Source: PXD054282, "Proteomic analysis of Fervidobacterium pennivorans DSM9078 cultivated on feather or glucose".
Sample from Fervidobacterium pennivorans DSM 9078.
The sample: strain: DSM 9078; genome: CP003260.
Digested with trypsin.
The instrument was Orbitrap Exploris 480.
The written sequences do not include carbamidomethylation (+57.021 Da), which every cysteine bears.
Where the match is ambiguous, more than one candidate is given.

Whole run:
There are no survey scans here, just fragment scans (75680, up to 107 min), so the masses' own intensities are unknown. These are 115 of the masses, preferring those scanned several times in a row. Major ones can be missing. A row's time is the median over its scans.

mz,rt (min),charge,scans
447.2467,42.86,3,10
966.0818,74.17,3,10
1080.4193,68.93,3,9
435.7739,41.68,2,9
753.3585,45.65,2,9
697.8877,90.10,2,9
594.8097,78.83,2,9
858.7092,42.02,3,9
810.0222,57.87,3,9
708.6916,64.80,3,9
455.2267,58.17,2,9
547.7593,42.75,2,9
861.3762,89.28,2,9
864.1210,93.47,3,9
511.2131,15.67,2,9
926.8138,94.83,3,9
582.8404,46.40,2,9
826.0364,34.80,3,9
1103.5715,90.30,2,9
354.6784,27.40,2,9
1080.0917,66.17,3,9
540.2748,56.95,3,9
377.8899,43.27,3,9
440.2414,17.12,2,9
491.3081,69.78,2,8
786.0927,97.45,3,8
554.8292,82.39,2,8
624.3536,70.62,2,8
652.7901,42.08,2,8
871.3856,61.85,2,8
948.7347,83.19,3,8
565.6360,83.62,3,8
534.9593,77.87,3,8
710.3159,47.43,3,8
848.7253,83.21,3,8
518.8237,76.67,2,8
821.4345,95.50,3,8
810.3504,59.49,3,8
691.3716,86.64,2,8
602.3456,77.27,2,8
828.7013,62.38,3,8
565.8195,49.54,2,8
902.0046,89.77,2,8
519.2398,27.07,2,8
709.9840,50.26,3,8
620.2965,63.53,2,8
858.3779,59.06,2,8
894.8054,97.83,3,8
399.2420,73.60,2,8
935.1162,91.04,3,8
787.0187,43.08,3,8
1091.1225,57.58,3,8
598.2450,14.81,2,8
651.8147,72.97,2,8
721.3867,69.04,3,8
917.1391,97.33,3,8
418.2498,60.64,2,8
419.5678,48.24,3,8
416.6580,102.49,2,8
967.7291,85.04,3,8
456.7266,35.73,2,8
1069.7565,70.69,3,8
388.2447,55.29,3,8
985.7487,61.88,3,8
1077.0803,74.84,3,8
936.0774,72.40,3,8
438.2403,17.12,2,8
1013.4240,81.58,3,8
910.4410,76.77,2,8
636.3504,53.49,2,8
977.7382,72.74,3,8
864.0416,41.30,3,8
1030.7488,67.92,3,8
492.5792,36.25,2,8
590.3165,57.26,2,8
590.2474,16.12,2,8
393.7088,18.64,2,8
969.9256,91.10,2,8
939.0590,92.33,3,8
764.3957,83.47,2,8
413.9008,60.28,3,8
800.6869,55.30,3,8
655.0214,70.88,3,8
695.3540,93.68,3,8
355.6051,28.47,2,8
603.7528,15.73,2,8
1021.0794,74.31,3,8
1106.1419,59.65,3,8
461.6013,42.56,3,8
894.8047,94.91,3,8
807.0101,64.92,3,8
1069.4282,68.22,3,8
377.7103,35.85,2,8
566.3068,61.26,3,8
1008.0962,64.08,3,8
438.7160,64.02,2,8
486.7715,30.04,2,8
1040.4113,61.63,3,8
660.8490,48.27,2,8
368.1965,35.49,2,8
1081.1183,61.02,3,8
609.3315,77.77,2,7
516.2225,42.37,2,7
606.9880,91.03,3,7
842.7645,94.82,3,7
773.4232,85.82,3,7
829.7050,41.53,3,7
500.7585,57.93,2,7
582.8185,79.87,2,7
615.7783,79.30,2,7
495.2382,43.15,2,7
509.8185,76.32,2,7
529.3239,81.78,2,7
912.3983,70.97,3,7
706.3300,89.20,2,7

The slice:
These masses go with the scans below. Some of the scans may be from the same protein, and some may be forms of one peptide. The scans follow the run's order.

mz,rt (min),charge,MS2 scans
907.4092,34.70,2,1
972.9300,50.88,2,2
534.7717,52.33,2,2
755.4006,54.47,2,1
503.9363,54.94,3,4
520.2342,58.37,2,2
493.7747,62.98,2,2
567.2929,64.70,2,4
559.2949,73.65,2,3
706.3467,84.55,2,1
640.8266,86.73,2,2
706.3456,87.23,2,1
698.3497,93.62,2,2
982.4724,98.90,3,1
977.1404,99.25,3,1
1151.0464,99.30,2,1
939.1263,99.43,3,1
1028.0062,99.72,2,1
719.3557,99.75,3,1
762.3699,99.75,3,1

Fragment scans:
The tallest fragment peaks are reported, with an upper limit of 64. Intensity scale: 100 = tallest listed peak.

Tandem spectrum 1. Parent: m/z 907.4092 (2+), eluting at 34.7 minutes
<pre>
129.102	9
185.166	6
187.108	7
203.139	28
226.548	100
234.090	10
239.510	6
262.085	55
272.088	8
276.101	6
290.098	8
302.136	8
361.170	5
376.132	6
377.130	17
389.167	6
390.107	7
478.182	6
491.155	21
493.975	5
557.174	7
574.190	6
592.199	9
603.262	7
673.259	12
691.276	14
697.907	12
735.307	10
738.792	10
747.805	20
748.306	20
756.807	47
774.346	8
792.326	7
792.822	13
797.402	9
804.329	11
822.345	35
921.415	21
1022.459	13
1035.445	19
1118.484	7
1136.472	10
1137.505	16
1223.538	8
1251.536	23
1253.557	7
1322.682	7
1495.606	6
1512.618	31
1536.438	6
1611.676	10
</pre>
Proposed peptides: {"TCNDTVSKETSSSDVIA": "99%"}
Protein: ABC-type dipeptide transport system, periplasmic component (Ferpe_1837, H9UEE5)
Fragment ions:
203.139,y2
262.085,b2
376.132,b3
491.155,b4
592.199,b5
691.276,b6
1035.445,b9
1136.472,b10
1223.538,b11
1512.618,b14
756.807,b14++
1611.676,b15
574.190,b5-H2O
673.259,b6-H2O
1118.484,b10-H2O
603.262,b11-H2O++
1495.606,b14-NH3
747.805,b14-H2O++
748.306,b14-NH3++
234.090,a2
187.108,VS internal
272.088,SSD-H2O internal
290.098,SSD internal
302.136,SDV internal
377.130,SSSD internal
389.167,SSDV internal
390.107,CND internal

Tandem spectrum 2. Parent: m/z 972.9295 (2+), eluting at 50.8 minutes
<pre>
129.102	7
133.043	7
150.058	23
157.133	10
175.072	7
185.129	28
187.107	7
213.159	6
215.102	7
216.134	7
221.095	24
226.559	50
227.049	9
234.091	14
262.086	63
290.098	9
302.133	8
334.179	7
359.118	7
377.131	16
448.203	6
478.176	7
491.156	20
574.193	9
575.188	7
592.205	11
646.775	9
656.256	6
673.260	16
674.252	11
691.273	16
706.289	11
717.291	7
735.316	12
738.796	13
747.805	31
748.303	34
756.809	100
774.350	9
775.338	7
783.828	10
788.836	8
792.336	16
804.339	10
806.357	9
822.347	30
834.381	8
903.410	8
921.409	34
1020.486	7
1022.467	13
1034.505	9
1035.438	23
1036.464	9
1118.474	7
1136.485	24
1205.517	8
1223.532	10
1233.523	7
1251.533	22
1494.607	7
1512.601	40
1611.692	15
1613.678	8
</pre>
Compared with scan 1, this peptide measures about 131.04 Da heavier. Recurring here: that scan's b5, b6, b9, b10, b11, b14, b14++ and b15. Moved by the same mass: scan 1's y2 to 334.179 (y3 here).
Proposed peptides: {"TCNDTVSKETSSSDVIAM": "99%"}
Protein: ABC-type dipeptide transport system, periplasmic component (Ferpe_1837, H9UEE5)
Fragment ions:
150.058,y1
221.095,y2
334.179,y3
262.086,b2
491.156,b4
592.205,b5
691.273,b6
1035.438,b9
1136.485,b10
1223.532,b11
1512.601,b14
756.809,b14++
1611.692,b15
806.357,b15++
574.193,b5-H2O
575.188,b5-NH3
673.260,b6-H2O
674.252,b6-NH3
1118.474,b10-H2O
1205.517,b11-H2O
646.775,b12-H2O++
1494.607,b14-H2O
747.805,b14-H2O++
748.303,b14-NH3++
234.091,a2
157.133,IA-CO internal
175.072,SS internal
185.129,IA internal
187.107,VS internal
213.159,VI internal
215.102,DV internal
216.134,SK internal
290.098,SSD internal
302.133,SDV internal
377.131,SSSD internal
133.043,Imm-C(cam)

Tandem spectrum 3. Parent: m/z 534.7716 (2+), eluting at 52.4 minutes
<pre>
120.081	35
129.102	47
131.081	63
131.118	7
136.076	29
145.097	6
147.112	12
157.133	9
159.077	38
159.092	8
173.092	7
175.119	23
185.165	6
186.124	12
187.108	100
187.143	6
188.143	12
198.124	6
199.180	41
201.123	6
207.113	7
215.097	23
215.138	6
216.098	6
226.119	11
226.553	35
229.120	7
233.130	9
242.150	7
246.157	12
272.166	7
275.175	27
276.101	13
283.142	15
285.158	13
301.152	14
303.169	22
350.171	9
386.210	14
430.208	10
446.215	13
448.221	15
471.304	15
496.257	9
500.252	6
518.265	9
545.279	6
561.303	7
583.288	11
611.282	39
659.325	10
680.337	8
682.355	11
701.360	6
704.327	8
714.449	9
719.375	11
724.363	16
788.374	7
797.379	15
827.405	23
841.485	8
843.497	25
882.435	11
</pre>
Proposed peptides: {"SAIDGKFYPA": "98%"}
Protein: ABC-type dipeptide transport system, periplasmic component (Ferpe_1837, H9UEE5)
Fragment ions:
187.108,y2
350.171,y3
682.355,y6
797.379,y7
159.077,b2
719.375,b7
882.435,b8
701.360,b7-H2O
131.081,a2
301.152,DGK internal
448.221,DGKF internal
496.257,GKFY internal
120.081,Imm-F
136.076,Imm-Y

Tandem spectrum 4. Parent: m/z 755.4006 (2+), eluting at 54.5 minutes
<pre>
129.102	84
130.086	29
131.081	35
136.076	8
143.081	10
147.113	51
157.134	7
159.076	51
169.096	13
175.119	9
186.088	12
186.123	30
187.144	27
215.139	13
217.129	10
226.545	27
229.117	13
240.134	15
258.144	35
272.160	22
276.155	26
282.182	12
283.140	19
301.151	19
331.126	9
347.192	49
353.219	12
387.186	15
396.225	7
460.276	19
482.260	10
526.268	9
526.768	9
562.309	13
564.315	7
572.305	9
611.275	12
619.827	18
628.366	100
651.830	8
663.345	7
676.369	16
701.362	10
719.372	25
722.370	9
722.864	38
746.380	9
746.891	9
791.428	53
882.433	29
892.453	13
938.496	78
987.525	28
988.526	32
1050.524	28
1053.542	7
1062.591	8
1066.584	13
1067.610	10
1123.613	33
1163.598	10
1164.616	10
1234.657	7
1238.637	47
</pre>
Compared with scan 3, the neutral mass is about 441.26 Da heavier. Shared peaks include scan 3's b2, b7 and b8. Shifted by that mass: that scan's y2 to 628.366 (y6 here), y3 to 791.428 (y7 here), y6 to 1123.613 (y10 here), y7 to 1238.637 (y11 here).
Proposed peptides: {"SAIDGKFYPALAEK": "99%"}
Protein: ABC-type dipeptide transport system, periplasmic component (Ferpe_1837, H9UEE5)
Fragment ions:
147.113,y1
276.155,y2
347.192,y3
460.276,y4
628.366,y6
791.428,y7
938.496,y8
1066.584,y9
1123.613,y10
562.309,y10++
1238.637,y11
619.827,y11++
676.369,y12++
159.076,b2
272.160,b3
387.186,b4
572.305,b6
719.372,b7
882.433,b8
1050.524,b10
1163.598,b11
129.102,y1-H2O
130.086,y1-NH3
258.144,y2-H2O
701.362,b7-H2O
131.081,a2
746.891,p-NH3++
169.096,PA internal
186.123,GK internal
229.117,ID internal
282.182,PAL internal
301.151,DGK internal
353.219,PALA internal
482.260,PALAE internal
136.076,Imm-Y

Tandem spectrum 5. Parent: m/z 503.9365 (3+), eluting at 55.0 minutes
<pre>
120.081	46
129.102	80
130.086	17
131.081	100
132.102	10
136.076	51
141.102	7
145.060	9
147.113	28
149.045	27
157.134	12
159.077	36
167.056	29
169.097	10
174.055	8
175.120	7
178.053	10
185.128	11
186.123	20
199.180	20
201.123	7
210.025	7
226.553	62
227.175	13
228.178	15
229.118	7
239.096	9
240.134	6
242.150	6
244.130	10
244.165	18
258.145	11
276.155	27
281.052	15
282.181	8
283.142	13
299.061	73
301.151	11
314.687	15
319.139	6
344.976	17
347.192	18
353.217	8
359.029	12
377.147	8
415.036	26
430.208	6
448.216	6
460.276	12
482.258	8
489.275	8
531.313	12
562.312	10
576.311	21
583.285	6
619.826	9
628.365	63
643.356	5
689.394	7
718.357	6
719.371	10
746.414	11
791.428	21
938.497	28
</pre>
The same neutral mass as scan 4, in a different charge state. Recurring here: that scan's y2, y3, y4, y6, y7, y8, y10++ and y11++.
Proposed peptides: {"SAIDGKFYPALAEK": "99%"}
Protein: ABC-type dipeptide transport system, periplasmic component (Ferpe_1837, H9UEE5)
Fragment ions:
147.113,y1
276.155,y2
347.192,y3
460.276,y4
531.313,y5
628.365,y6
314.687,y6++
791.428,y7
938.497,y8
562.312,y10++
619.826,y11++
159.077,b2
719.371,b7
129.102,y1-H2O
130.086,y1-NH3
258.145,y2-H2O
131.081,a2
244.165,a3
141.102,PA-CO internal
157.134,AI-CO internal
169.097,PA internal
185.128,AI internal
186.123,GK internal
201.123,ID-CO internal
229.118,ID internal
282.181,PAL internal
301.151,DGK internal
353.217,PALA internal
448.216,DGKF internal
482.258,PALAE internal
120.081,Imm-F
136.076,Imm-Y

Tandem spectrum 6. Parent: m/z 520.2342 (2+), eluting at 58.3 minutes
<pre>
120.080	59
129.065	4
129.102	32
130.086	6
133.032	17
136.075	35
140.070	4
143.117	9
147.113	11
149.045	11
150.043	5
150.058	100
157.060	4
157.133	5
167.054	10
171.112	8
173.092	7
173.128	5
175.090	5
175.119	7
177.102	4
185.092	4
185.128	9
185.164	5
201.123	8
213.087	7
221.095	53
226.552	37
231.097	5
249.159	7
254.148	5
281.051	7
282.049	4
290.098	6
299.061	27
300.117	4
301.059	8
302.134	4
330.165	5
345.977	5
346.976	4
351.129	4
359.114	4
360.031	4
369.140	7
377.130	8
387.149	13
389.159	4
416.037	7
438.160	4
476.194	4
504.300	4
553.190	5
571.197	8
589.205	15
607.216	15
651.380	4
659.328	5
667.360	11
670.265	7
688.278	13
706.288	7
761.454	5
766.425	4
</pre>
Compared with scan 2, this peptide measures about 905.39 Da lighter. The peaks in common include scan 2's y1 and y2. Shifted by that mass: scan 2's b10 to 231.097 (b2 here), b14 to 607.216 (b6 here), b15 to 706.288 (b7 here).
Proposed peptides: {"ETSSSDVIAM": "99%"}
Protein: ABC-type dipeptide transport system, periplasmic component (Ferpe_1837, H9UEE5)
Fragment ions:
150.058,y1
221.095,y2
231.097,b2
607.216,b6
706.288,b7
213.087,b2-H2O
300.117,b3-H2O
387.149,b4-H2O
589.205,b6-H2O
688.278,b7-H2O
290.098,SSD internal
302.134,SDV internal
377.130,SSSD internal

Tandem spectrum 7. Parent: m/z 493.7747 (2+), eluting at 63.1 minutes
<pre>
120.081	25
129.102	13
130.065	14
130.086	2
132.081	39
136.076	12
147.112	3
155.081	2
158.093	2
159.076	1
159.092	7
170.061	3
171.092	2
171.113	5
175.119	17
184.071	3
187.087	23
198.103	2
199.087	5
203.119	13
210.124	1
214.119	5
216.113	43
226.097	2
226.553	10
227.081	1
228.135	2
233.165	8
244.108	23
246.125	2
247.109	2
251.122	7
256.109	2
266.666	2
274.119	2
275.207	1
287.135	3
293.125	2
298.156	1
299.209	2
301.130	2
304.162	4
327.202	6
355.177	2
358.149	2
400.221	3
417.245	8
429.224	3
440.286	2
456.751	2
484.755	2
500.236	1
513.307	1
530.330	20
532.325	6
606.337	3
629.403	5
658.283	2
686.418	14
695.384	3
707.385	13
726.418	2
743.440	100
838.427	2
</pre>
Proposed peptides: {"GWGGVLIER": "99%"}
Protein: ABC-type dipeptide transport system, periplasmic component (Ferpe_1837, H9UEE5)
Fragment ions:
175.119,y1
304.162,y2
417.245,y3
530.330,y4
629.403,y5
686.418,y6
743.440,y7
244.108,b2
301.130,b3
358.149,b4
158.093,y1-NH3
287.135,y2-NH3
400.221,y3-NH3
513.307,y4-NH3
726.418,y7-NH3
456.751,y8-NH3++
226.097,b2-H2O
216.113,a2
214.119,GGV internal
327.202,GGVL internal
159.092,Imm-W

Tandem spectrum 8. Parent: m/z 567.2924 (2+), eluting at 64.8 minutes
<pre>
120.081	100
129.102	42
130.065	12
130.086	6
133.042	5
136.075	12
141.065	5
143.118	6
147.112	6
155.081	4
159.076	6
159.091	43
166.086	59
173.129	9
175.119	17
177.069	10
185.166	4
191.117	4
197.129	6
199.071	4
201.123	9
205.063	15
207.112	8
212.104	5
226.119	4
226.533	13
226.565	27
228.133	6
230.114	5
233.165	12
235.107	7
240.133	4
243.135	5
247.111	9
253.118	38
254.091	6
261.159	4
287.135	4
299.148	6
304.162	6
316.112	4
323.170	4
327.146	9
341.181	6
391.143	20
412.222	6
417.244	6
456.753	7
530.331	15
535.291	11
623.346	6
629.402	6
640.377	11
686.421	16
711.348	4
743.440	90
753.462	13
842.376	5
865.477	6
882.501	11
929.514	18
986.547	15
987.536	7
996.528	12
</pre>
Compared with scan 7, this peptide measures about 147.04 Da heavier. Recurring here: that scan's y1, y2, y3, y4, y5, y6 and y7. Moved by the same mass: that scan's b2 to 391.143 (b3 here).
Proposed peptides: {"M(+15.99)GWGGVLIER": "99%"}
Protein: ABC-type dipeptide transport system, periplasmic component (Ferpe_1837, H9UEE5)
Fragment ions:
175.119,y1
304.162,y2
417.244,y3
530.331,y4
629.402,y5
686.421,y6
743.440,y7
929.514,y8
986.547,y9
205.063,b2
391.143,b3
287.135,y2-NH3
456.753,y8-NH3++
141.065,b2-CH4SO
327.146,b3-CH4SO
177.069,a2
535.291,p-CH4SO++
159.091,Imm-W

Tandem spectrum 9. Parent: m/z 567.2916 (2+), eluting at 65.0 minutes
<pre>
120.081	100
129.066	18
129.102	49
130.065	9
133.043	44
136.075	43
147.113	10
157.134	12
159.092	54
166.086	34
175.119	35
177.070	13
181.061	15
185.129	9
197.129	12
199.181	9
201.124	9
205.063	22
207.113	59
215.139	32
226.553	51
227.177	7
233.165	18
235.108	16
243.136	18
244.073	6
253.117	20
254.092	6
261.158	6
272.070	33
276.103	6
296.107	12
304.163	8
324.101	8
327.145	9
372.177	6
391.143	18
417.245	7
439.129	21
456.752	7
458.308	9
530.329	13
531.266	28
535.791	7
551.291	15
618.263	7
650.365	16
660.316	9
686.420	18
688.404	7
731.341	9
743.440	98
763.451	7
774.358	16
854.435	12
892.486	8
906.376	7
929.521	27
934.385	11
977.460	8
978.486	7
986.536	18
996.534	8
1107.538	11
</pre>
The same precursor as scan 8 and at about the same time. The peaks in common include scan 8's y1, y2, y3, y4, y6, y7, y8 and y9.
Proposed peptides: {"M(+15.99)GWGGVLIER": "99%"}
Protein: ABC-type dipeptide transport system, periplasmic component (Ferpe_1837, H9UEE5)
Fragment ions:
175.119,y1
304.163,y2
417.245,y3
530.329,y4
686.420,y6
743.440,y7
929.521,y8
986.536,y9
205.063,b2
391.143,b3
456.752,y8-NH3++
327.145,b3-CH4SO
177.070,a2
159.092,Imm-W

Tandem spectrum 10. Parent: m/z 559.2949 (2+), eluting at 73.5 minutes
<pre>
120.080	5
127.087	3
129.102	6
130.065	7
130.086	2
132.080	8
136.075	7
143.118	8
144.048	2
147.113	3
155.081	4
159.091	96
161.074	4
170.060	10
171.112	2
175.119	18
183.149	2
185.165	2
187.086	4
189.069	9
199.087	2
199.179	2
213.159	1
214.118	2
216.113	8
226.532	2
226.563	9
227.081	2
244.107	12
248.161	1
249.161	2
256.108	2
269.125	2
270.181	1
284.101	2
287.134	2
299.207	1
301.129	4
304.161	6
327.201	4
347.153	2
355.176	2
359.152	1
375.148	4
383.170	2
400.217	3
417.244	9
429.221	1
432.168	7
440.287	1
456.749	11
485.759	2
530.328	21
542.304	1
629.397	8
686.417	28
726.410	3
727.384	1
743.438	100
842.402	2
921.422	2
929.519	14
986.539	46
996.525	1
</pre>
Relative to scan 9, this peptide measures about 15.99 Da lighter. Shared peaks include that scan's y1, y2, y3, y4, y6, y7, y8 and y9. Shifted by that mass: that scan's b2 to 189.069, b3 to 375.148.
Proposed peptides: {"MGWGGVLIER": "99%"}
Protein: ABC-type dipeptide transport system, periplasmic component (Ferpe_1837, H9UEE5)
Fragment ions:
175.119,y1
304.161,y2
417.244,y3
530.328,y4
629.397,y5
686.417,y6
743.438,y7
929.519,y8
986.539,y9
189.069,b2
375.148,b3
432.168,b4
287.134,y2-NH3
400.217,y3-NH3
726.410,y7-NH3
456.749,y8-NH3++
161.074,a2
347.153,a3
185.165,VL-CO internal
213.159,VL internal
214.118,GGV internal
216.113,GW-CO internal
244.107,GW internal
270.181,GVL internal
301.129,GWG internal
327.201,GGVL internal
159.091,Imm-W

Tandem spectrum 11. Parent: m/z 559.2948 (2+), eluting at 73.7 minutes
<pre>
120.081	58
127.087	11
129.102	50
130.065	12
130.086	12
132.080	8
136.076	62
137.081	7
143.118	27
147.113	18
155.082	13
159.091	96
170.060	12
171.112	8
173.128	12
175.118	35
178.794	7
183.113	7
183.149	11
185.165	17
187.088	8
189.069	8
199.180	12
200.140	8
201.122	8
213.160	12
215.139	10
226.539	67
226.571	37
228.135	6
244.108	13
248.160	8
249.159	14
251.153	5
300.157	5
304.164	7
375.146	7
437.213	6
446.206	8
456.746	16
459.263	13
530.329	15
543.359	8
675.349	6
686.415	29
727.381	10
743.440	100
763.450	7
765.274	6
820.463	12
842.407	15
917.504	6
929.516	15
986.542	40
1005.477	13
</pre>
Same precursor as scan 10 and at about the same time. Recurring here: scan 10's b3, y1, y2, y4, y6, y7, y8 and y9.
Proposed peptides: {"MGWGGVLIER": "99%"}
Protein: ABC-type dipeptide transport system, periplasmic component (Ferpe_1837, H9UEE5)
Fragment ions:
175.118,y1
304.164,y2
530.329,y4
686.415,y6
743.440,y7
929.516,y8
986.542,y9
189.069,b2
375.146,b3
456.746,y8-NH3++
159.091,Imm-W

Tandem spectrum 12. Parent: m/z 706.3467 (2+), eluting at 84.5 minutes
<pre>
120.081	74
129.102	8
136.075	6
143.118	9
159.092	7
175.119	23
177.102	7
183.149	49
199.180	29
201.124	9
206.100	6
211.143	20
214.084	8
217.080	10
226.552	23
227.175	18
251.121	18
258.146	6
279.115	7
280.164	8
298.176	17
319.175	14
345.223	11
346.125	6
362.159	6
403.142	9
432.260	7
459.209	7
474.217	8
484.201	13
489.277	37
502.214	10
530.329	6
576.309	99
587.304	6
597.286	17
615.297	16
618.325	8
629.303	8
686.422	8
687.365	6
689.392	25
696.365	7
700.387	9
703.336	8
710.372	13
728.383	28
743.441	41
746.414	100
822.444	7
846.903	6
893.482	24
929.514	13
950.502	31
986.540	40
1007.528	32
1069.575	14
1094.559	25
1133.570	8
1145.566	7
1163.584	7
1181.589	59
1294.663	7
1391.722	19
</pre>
Compared with scan 8, the neutral mass is about 278.11 Da heavier. Recurring here: that scan's y1, y4, y6, y7, y8 and y9.
Proposed peptides: {"MFM(+15.99)GWGGVLIER": "99%"}
Protein: ABC-type dipeptide transport system, periplasmic component (Ferpe_1837, H9UEE5)
Fragment ions:
175.119,y1
530.329,y4
686.422,y6
743.441,y7
929.514,y8
986.540,y9
1133.570,y10
279.115,b2
1069.575,y10-CH4SO
251.121,a2
120.081,Imm-F
159.092,Imm-W

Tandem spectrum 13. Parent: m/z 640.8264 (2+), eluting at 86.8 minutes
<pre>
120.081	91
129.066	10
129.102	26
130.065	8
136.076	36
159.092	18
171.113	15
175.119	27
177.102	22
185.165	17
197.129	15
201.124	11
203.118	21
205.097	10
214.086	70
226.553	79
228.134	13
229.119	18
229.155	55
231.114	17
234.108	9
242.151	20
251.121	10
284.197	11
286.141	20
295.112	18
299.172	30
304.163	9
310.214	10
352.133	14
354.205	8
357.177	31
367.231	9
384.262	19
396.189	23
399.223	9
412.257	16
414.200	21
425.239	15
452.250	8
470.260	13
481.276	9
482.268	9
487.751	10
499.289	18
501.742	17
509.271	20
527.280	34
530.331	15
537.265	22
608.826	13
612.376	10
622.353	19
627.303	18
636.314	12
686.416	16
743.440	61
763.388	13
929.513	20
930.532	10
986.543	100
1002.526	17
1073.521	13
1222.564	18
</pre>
Against scan 12, the neutral mass is about 131.04 Da lighter. Shared peaks include that scan's y1, y4, y6, y7, y8 and y9.
Proposed peptides: {"FM(+15.99)GWGGVLIER": "99%"}
Protein: ABC-type dipeptide transport system, periplasmic component (Ferpe_1837, H9UEE5)
Fragment ions:
175.119,y1
304.163,y2
530.331,y4
686.416,y6
743.440,y7
929.513,y8
986.543,y9
295.112,b2
352.133,b3
612.376,y5-NH3
231.114,b2-CH4SO
608.826,p-CH4SO++
120.081,Imm-F
159.092,Imm-W

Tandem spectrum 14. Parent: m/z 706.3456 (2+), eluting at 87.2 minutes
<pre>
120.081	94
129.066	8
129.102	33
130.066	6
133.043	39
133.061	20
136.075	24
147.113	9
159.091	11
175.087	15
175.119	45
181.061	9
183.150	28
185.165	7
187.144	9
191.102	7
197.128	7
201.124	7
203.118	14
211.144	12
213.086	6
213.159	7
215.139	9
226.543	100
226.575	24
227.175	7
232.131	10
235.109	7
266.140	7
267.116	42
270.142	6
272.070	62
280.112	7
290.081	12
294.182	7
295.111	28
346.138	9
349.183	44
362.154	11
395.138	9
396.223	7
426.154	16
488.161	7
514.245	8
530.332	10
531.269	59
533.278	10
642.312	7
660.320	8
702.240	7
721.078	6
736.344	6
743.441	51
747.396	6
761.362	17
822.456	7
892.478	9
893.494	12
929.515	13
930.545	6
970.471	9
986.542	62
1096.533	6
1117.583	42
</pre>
Same precursor as scan 12, but 3 min later. A modification may sit on another residue here, which would move the fragments between the two sites. Recurring here: that scan's y1, y4, y7, y8 and y9.
Proposed peptides: {"M(+15.99)FMGWGGVLIER": "99%"}
Protein: ABC-type dipeptide transport system, periplasmic component (Ferpe_1837, H9UEE5)
Fragment ions:
175.119,y1
530.332,y4
743.441,y7
929.515,y8
986.542,y9
1117.583,y10
295.111,b2
426.154,b3
362.154,b3-CH4SO
267.116,a2
120.081,Imm-F
159.091,Imm-W

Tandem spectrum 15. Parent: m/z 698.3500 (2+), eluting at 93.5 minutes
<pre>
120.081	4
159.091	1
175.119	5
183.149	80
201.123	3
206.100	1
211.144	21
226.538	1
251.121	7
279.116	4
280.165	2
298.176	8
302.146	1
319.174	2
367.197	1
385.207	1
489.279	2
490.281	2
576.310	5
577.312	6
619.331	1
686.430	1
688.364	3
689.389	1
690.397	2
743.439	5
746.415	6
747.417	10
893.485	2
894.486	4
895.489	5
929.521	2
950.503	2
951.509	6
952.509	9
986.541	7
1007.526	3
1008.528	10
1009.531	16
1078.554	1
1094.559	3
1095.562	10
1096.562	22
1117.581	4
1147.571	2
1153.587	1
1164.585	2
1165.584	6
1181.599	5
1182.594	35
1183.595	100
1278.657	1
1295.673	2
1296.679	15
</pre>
Against scan 14, the neutral mass is about 15.99 Da lighter. Shared peaks include that scan's y1, y7, y8, y9 and y10. Moved by the same mass: scan 14's b2 to 279.116.
Proposed peptides: {"MFMGWGGVLIER": "90%"}
Protein: ABC-type dipeptide transport system, periplasmic component (Ferpe_1837, H9UEE5)
Fragment ions:
175.119,y1
743.439,y7
929.521,y8
986.541,y9
1117.581,y10
279.116,b2
251.121,a2
120.081,Imm-F
159.091,Imm-W

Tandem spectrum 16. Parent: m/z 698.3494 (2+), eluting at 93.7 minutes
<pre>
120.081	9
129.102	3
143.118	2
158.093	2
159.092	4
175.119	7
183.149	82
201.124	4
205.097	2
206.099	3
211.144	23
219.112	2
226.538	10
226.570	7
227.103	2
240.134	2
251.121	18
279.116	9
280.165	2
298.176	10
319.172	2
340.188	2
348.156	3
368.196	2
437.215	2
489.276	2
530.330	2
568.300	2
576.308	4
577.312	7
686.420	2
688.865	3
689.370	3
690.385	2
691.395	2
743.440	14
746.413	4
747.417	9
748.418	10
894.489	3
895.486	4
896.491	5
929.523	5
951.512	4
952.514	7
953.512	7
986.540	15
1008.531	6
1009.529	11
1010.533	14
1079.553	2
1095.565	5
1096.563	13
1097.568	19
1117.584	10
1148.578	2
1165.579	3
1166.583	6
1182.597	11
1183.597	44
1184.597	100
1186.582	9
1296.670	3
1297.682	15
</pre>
Same precursor as scan 15 and at about the same time. Recurring here: scan 15's b2, y1, y7, y8, y9 and y10.
Proposed peptides: {"MFMGWGGVLIER": "98%"}
Protein: ABC-type dipeptide transport system, periplasmic component (Ferpe_1837, H9UEE5)
Fragment ions:
175.119,y1
530.330,y4
686.420,y6
743.440,y7
929.523,y8
986.540,y9
1117.584,y10
279.116,b2
158.093,y1-NH3
251.121,a2
120.081,Imm-F
159.092,Imm-W

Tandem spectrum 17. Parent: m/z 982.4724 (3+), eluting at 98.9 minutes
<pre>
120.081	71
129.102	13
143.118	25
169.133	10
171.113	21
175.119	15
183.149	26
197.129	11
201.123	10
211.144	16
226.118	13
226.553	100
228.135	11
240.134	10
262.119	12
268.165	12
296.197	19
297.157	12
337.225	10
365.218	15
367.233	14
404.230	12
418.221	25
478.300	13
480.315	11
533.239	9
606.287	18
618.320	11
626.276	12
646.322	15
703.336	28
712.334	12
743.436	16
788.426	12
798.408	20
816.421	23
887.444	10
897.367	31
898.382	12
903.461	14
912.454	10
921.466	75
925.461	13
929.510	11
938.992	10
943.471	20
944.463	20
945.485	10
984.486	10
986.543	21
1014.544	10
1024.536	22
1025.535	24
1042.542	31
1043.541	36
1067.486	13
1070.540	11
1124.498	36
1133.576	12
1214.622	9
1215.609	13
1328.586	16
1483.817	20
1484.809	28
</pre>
Compared with scan 12, the neutral mass is about 1533.72 Da heavier. Shared peaks include scan 12's y1, y7, y8, y9 and y10.
Proposed peptides: {"NDTVSKETSSSDVIAMFM(+15.99)GWGGVLIER": "80%", "something else": "20%"}
Protein: ABC-type dipeptide transport system, periplasmic component (Ferpe_1837, H9UEE5), if the peptide is right
Fragment ions:
175.119,y1
743.436,y7
929.510,y8
986.543,y9
1133.576,y10
798.408,y14++
944.463,y26+++
626.276,b12++
120.081,Imm-F

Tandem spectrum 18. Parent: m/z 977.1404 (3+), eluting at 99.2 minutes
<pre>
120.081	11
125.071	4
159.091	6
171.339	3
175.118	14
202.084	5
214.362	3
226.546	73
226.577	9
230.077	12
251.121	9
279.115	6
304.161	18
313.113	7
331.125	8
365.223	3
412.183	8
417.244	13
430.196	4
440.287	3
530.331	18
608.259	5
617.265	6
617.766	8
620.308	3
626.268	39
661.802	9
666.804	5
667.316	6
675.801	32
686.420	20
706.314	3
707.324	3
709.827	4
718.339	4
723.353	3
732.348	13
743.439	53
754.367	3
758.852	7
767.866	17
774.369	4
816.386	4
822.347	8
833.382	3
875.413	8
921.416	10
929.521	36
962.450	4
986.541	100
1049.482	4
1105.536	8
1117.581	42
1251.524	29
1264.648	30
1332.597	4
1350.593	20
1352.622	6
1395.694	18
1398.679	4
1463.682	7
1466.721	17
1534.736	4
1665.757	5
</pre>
Against scan 15, this peptide measures about 1533.71 Da heavier. The peaks in common include that scan's y1, y7, y8, y9 and y10.
Proposed peptides: {"NDTVSKETSSSDVIAMFMGWGGVLIER": "99%"}
Protein: ABC-type dipeptide transport system, periplasmic component (Ferpe_1837, H9UEE5)
Fragment ions:
175.118,y1
304.161,y2
417.244,y3
530.331,y4
686.420,y6
743.439,y7
929.521,y8
986.541,y9
1117.581,y10
1264.648,y11
1395.694,y12
1466.721,y13
230.077,b2
331.125,b3
430.196,b4
774.369,b7
875.413,b8
962.450,b9
1049.482,b10
1251.524,b12
626.268,b12++
1350.593,b13
675.801,b13++
1463.682,b14
732.348,b14++
1534.736,b15
767.866,b15++
1665.757,b16
833.382,b16++
313.113,b3-H2O
412.183,b4-H2O
617.265,b12-H2O++
617.766,b12-NH3++
1332.597,b13-H2O
666.804,b13-H2O++
723.353,b14-H2O++
758.852,b15-H2O++
202.084,a2
251.121,MF-CO internal
279.115,MF internal
120.081,Imm-F
159.091,Imm-W

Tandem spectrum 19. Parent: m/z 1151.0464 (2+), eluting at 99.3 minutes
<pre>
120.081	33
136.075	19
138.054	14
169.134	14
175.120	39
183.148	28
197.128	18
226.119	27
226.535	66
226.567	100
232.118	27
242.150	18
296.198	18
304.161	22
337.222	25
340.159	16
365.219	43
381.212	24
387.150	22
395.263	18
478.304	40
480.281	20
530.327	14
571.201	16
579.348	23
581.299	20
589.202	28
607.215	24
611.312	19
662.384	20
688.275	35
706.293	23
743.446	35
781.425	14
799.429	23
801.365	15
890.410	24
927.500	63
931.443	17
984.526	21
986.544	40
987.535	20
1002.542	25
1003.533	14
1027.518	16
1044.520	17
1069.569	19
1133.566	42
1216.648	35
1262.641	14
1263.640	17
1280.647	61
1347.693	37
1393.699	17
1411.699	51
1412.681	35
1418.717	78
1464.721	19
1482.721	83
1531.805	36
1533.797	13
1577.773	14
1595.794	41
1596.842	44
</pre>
Relative to scan 12, the neutral mass is about 889.40 Da heavier. Recurring here: scan 12's y1, y4, y7, y9 and y10.
Proposed peptides: {"ETSSSDVIAMFM(+15.99)GWGGVLIER": "99%"}
Protein: ABC-type dipeptide transport system, periplasmic component (Ferpe_1837, H9UEE5)
Fragment ions:
175.120,y1
304.161,y2
530.327,y4
743.446,y7
986.544,y9
1133.566,y10
1280.647,y11
1411.699,y12
1482.721,y13
1595.794,y14
607.215,b6
706.293,b7
890.410,b9
1216.648,y11-CH4SO
1262.641,y11-H2O
1263.640,y11-NH3
1347.693,y12-CH4SO
1393.699,y12-H2O
1418.717,y13-CH4SO
1464.721,y13-H2O
1531.805,y14-CH4SO
1577.773,y14-H2O
387.150,b4-H2O
589.202,b6-H2O
688.275,b7-H2O
801.365,b8-H2O
120.081,Imm-F

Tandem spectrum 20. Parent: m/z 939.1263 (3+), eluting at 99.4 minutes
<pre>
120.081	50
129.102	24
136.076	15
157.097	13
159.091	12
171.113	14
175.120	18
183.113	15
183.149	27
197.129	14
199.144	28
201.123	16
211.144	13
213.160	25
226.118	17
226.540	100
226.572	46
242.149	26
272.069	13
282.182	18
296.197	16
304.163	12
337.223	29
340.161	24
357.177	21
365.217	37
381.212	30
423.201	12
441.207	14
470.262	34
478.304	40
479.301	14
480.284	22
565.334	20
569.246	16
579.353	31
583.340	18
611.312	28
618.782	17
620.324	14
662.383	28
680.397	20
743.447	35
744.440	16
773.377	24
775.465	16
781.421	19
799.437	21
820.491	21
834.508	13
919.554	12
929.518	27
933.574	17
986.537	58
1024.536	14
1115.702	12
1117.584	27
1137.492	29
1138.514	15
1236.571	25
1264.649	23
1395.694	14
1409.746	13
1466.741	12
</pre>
Against scan 18, the neutral mass is about 114.04 Da lighter. The peaks in common include scan 18's y2, y7, y8, y9, y10, y11, y12 and y13. Shifted by that mass, divided by the ion's charge: scan 18's b12 to 1137.492 (b11 here), b12++ to 569.246 (b11++ here), b13 to 1236.571 (b12 here), b13++ to 618.782 (b12++ here).
Proposed peptides: {"DTVSKETSSSDVIAMFMGWGGVLIER": "90%"}
Protein: ABC-type dipeptide transport system, periplasmic component (Ferpe_1837, H9UEE5)
Fragment ions:
175.120,y1
304.163,y2
743.447,y7
929.518,y8
986.537,y9
1117.584,y10
1264.649,y11
1395.694,y12
1466.741,y13
1137.492,b11
569.246,b11++
1236.571,b12
618.782,b12++
120.081,Imm-F
159.091,Imm-W

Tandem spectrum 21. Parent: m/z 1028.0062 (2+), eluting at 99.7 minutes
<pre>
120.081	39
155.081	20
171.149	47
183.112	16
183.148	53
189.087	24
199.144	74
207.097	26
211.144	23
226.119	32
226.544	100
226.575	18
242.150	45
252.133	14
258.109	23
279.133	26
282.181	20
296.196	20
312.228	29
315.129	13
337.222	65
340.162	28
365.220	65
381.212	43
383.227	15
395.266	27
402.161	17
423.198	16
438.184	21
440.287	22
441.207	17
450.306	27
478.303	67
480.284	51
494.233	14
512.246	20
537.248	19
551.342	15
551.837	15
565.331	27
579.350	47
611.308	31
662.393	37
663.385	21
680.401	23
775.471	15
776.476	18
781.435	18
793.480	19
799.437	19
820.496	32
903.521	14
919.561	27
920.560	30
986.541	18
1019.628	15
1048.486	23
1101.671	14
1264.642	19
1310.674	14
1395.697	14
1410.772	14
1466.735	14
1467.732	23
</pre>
Against scan 20, this peptide measures about 760.36 Da lighter. Shared peaks include scan 20's y9, y11, y12 and y13.
Proposed peptides: {"SSSDVIAMFMGWGGVLIER": "60%", "something else": "40%"}
Protein: ABC-type dipeptide transport system, periplasmic component (Ferpe_1837, H9UEE5), if the peptide is right
Fragment ions:
986.541,y9
1264.642,y11
1395.697,y12
1466.735,y13
120.081,Imm-F
1467.732,y13 isotope

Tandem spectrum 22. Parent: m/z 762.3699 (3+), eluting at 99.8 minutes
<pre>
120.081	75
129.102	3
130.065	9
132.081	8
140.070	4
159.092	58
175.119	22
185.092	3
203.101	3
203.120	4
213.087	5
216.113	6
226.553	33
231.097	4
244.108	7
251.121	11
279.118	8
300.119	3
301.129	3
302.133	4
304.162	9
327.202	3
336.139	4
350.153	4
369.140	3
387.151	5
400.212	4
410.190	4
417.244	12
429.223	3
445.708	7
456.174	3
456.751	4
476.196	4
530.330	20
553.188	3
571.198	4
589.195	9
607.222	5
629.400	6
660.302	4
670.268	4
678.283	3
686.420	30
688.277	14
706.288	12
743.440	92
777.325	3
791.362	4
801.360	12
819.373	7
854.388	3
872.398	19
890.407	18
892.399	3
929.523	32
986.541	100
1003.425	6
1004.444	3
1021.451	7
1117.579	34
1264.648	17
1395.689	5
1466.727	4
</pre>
Compared with scan 19, the neutral mass is about 15.99 Da lighter. The peaks in common include scan 19's b6, b7, b9, y1, y2, y4, y7 and y9. Shifted by that mass: scan 19's y10 to 1117.579, y11 to 1264.648, y12 to 1395.689, y13 to 1466.727.
Proposed peptides: {"ETSSSDVIAMFMGWGGVLIER": "99%"}
Protein: ABC-type dipeptide transport system, periplasmic component (Ferpe_1837, H9UEE5)
Fragment ions:
175.119,y1
304.162,y2
417.244,y3
530.330,y4
629.400,y5
686.420,y6
743.440,y7
929.523,y8
986.541,y9
1117.579,y10
1264.648,y11
1395.689,y12
1466.727,y13
231.097,b2
607.222,b6
706.288,b7
819.373,b8
890.407,b9
1021.451,b10
456.751,y8-NH3++
213.087,b2-H2O
300.119,b3-H2O
387.151,b4-H2O
688.277,b7-H2O
801.360,b8-H2O
872.398,b9-H2O
203.101,a2
216.113,GW-CO internal
244.108,GW internal
251.121,MF-CO internal
279.118,MF internal
301.129,GWG internal
302.133,SDV internal
327.202,GGVL internal
336.139,FMG internal
350.153,AMF internal
120.081,Imm-F
159.092,Imm-W

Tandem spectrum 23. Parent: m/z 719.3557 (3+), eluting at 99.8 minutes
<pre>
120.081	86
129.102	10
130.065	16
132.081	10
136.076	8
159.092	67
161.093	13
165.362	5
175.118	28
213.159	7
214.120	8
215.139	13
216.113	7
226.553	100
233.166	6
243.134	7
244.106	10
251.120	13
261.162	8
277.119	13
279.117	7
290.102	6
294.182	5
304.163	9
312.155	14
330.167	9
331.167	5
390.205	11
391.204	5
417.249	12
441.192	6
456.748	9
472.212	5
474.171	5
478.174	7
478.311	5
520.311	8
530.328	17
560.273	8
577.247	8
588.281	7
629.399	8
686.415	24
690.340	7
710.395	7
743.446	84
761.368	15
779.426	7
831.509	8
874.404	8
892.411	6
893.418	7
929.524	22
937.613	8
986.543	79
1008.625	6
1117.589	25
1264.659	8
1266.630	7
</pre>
Compared with scan 22, this peptide measures about 129.04 Da lighter. Recurring here: that scan's y4, y5, y6, y7, y8, y9, y10 and y11. Moved by the same mass: that scan's b6 to 478.174 (b5 here), b7 to 577.247 (b6 here), b8 to 690.340 (b7 here), b9 to 761.368 (b8 here), b10 to 892.411 (b9 here).
Proposed peptides: {"TSSSDVIAMFMGWGGVLIER": "99%"}
Protein: ABC-type dipeptide transport system, periplasmic component (Ferpe_1837, H9UEE5)
Fragment ions:
175.118,y1
304.163,y2
417.249,y3
530.328,y4
629.399,y5
686.415,y6
743.446,y7
929.524,y8
986.543,y9
1117.589,y10
1264.659,y11
478.174,b5
577.247,b6
690.340,b7
761.368,b8
892.411,b9
456.748,y8-NH3++
874.404,b9-H2O
161.093,a2
213.159,VI internal
214.120,GGV internal
215.139,IE-CO internal
216.113,GW-CO internal
243.134,IE internal
244.106,GW internal
251.120,MF-CO internal
279.117,MF internal
290.102,SSD internal
120.081,Imm-F
159.092,Imm-W
893.418,b9 isotope

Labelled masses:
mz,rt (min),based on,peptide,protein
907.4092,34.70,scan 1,TCNDTVSKETSSSDVIA,"ABC-type dipeptide transport system, periplasmic component (H9UEE5)"
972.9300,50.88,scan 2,TCNDTVSKETSSSDVIAM,"ABC-type dipeptide transport system, periplasmic component (H9UEE5)"
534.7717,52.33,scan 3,SAIDGKFYPA,"ABC-type dipeptide transport system, periplasmic component (H9UEE5)"
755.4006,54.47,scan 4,SAIDGKFYPALAEK,"ABC-type dipeptide transport system, periplasmic component (H9UEE5)"
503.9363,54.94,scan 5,SAIDGKFYPALAEK,"ABC-type dipeptide transport system, periplasmic component (H9UEE5)"
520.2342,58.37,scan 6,ETSSSDVIAM,"ABC-type dipeptide transport system, periplasmic component (H9UEE5)"
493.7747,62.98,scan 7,GWGGVLIER,"ABC-type dipeptide transport system, periplasmic component (H9UEE5)"
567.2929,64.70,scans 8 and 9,M(+15.99)GWGGVLIER,"ABC-type dipeptide transport system, periplasmic component (H9UEE5)"
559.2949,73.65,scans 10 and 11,MGWGGVLIER,"ABC-type dipeptide transport system, periplasmic component (H9UEE5)"
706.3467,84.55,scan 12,MFM(+15.99)GWGGVLIER,"ABC-type dipeptide transport system, periplasmic component (H9UEE5)"
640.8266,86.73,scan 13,FM(+15.99)GWGGVLIER,"ABC-type dipeptide transport system, periplasmic component (H9UEE5)"
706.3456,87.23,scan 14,M(+15.99)FMGWGGVLIER,"ABC-type dipeptide transport system, periplasmic component (H9UEE5)"
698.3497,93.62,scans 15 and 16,MFMGWGGVLIER,"ABC-type dipeptide transport system, periplasmic component (H9UEE5)"
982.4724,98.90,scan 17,NDTVSKETSSSDVIAMFM(+15.99)GWGGVLIER (uncertain),"ABC-type dipeptide transport system, periplasmic component (H9UEE5), if the peptide is right"
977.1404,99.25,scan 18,NDTVSKETSSSDVIAMFMGWGGVLIER,"ABC-type dipeptide transport system, periplasmic component (H9UEE5)"
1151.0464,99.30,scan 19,ETSSSDVIAMFM(+15.99)GWGGVLIER,"ABC-type dipeptide transport system, periplasmic component (H9UEE5)"
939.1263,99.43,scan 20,DTVSKETSSSDVIAMFMGWGGVLIER,"ABC-type dipeptide transport system, periplasmic component (H9UEE5)"
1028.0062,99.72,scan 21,SSSDVIAMFMGWGGVLIER (uncertain),"ABC-type dipeptide transport system, periplasmic component (H9UEE5), if the peptide is right"
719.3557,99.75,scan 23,TSSSDVIAMFMGWGGVLIER,"ABC-type dipeptide transport system, periplasmic component (H9UEE5)"
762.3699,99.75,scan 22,ETSSSDVIAMFMGWGGVLIER,"ABC-type dipeptide transport system, periplasmic component (H9UEE5)"

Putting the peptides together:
- Scans 1, 2, 3, 4, 5, 6, 7, 8, 9, 10, 11, 12, 13, 14, 15, 16, 18, 19, 20, 22 and 23: 13 peptides of ABC-type dipeptide transport system, periplasmic component (Ferpe_1837, H9UEE5). These scans cover residues 44-86 of its 577 residues. Scans 17 and 21 may belong here too.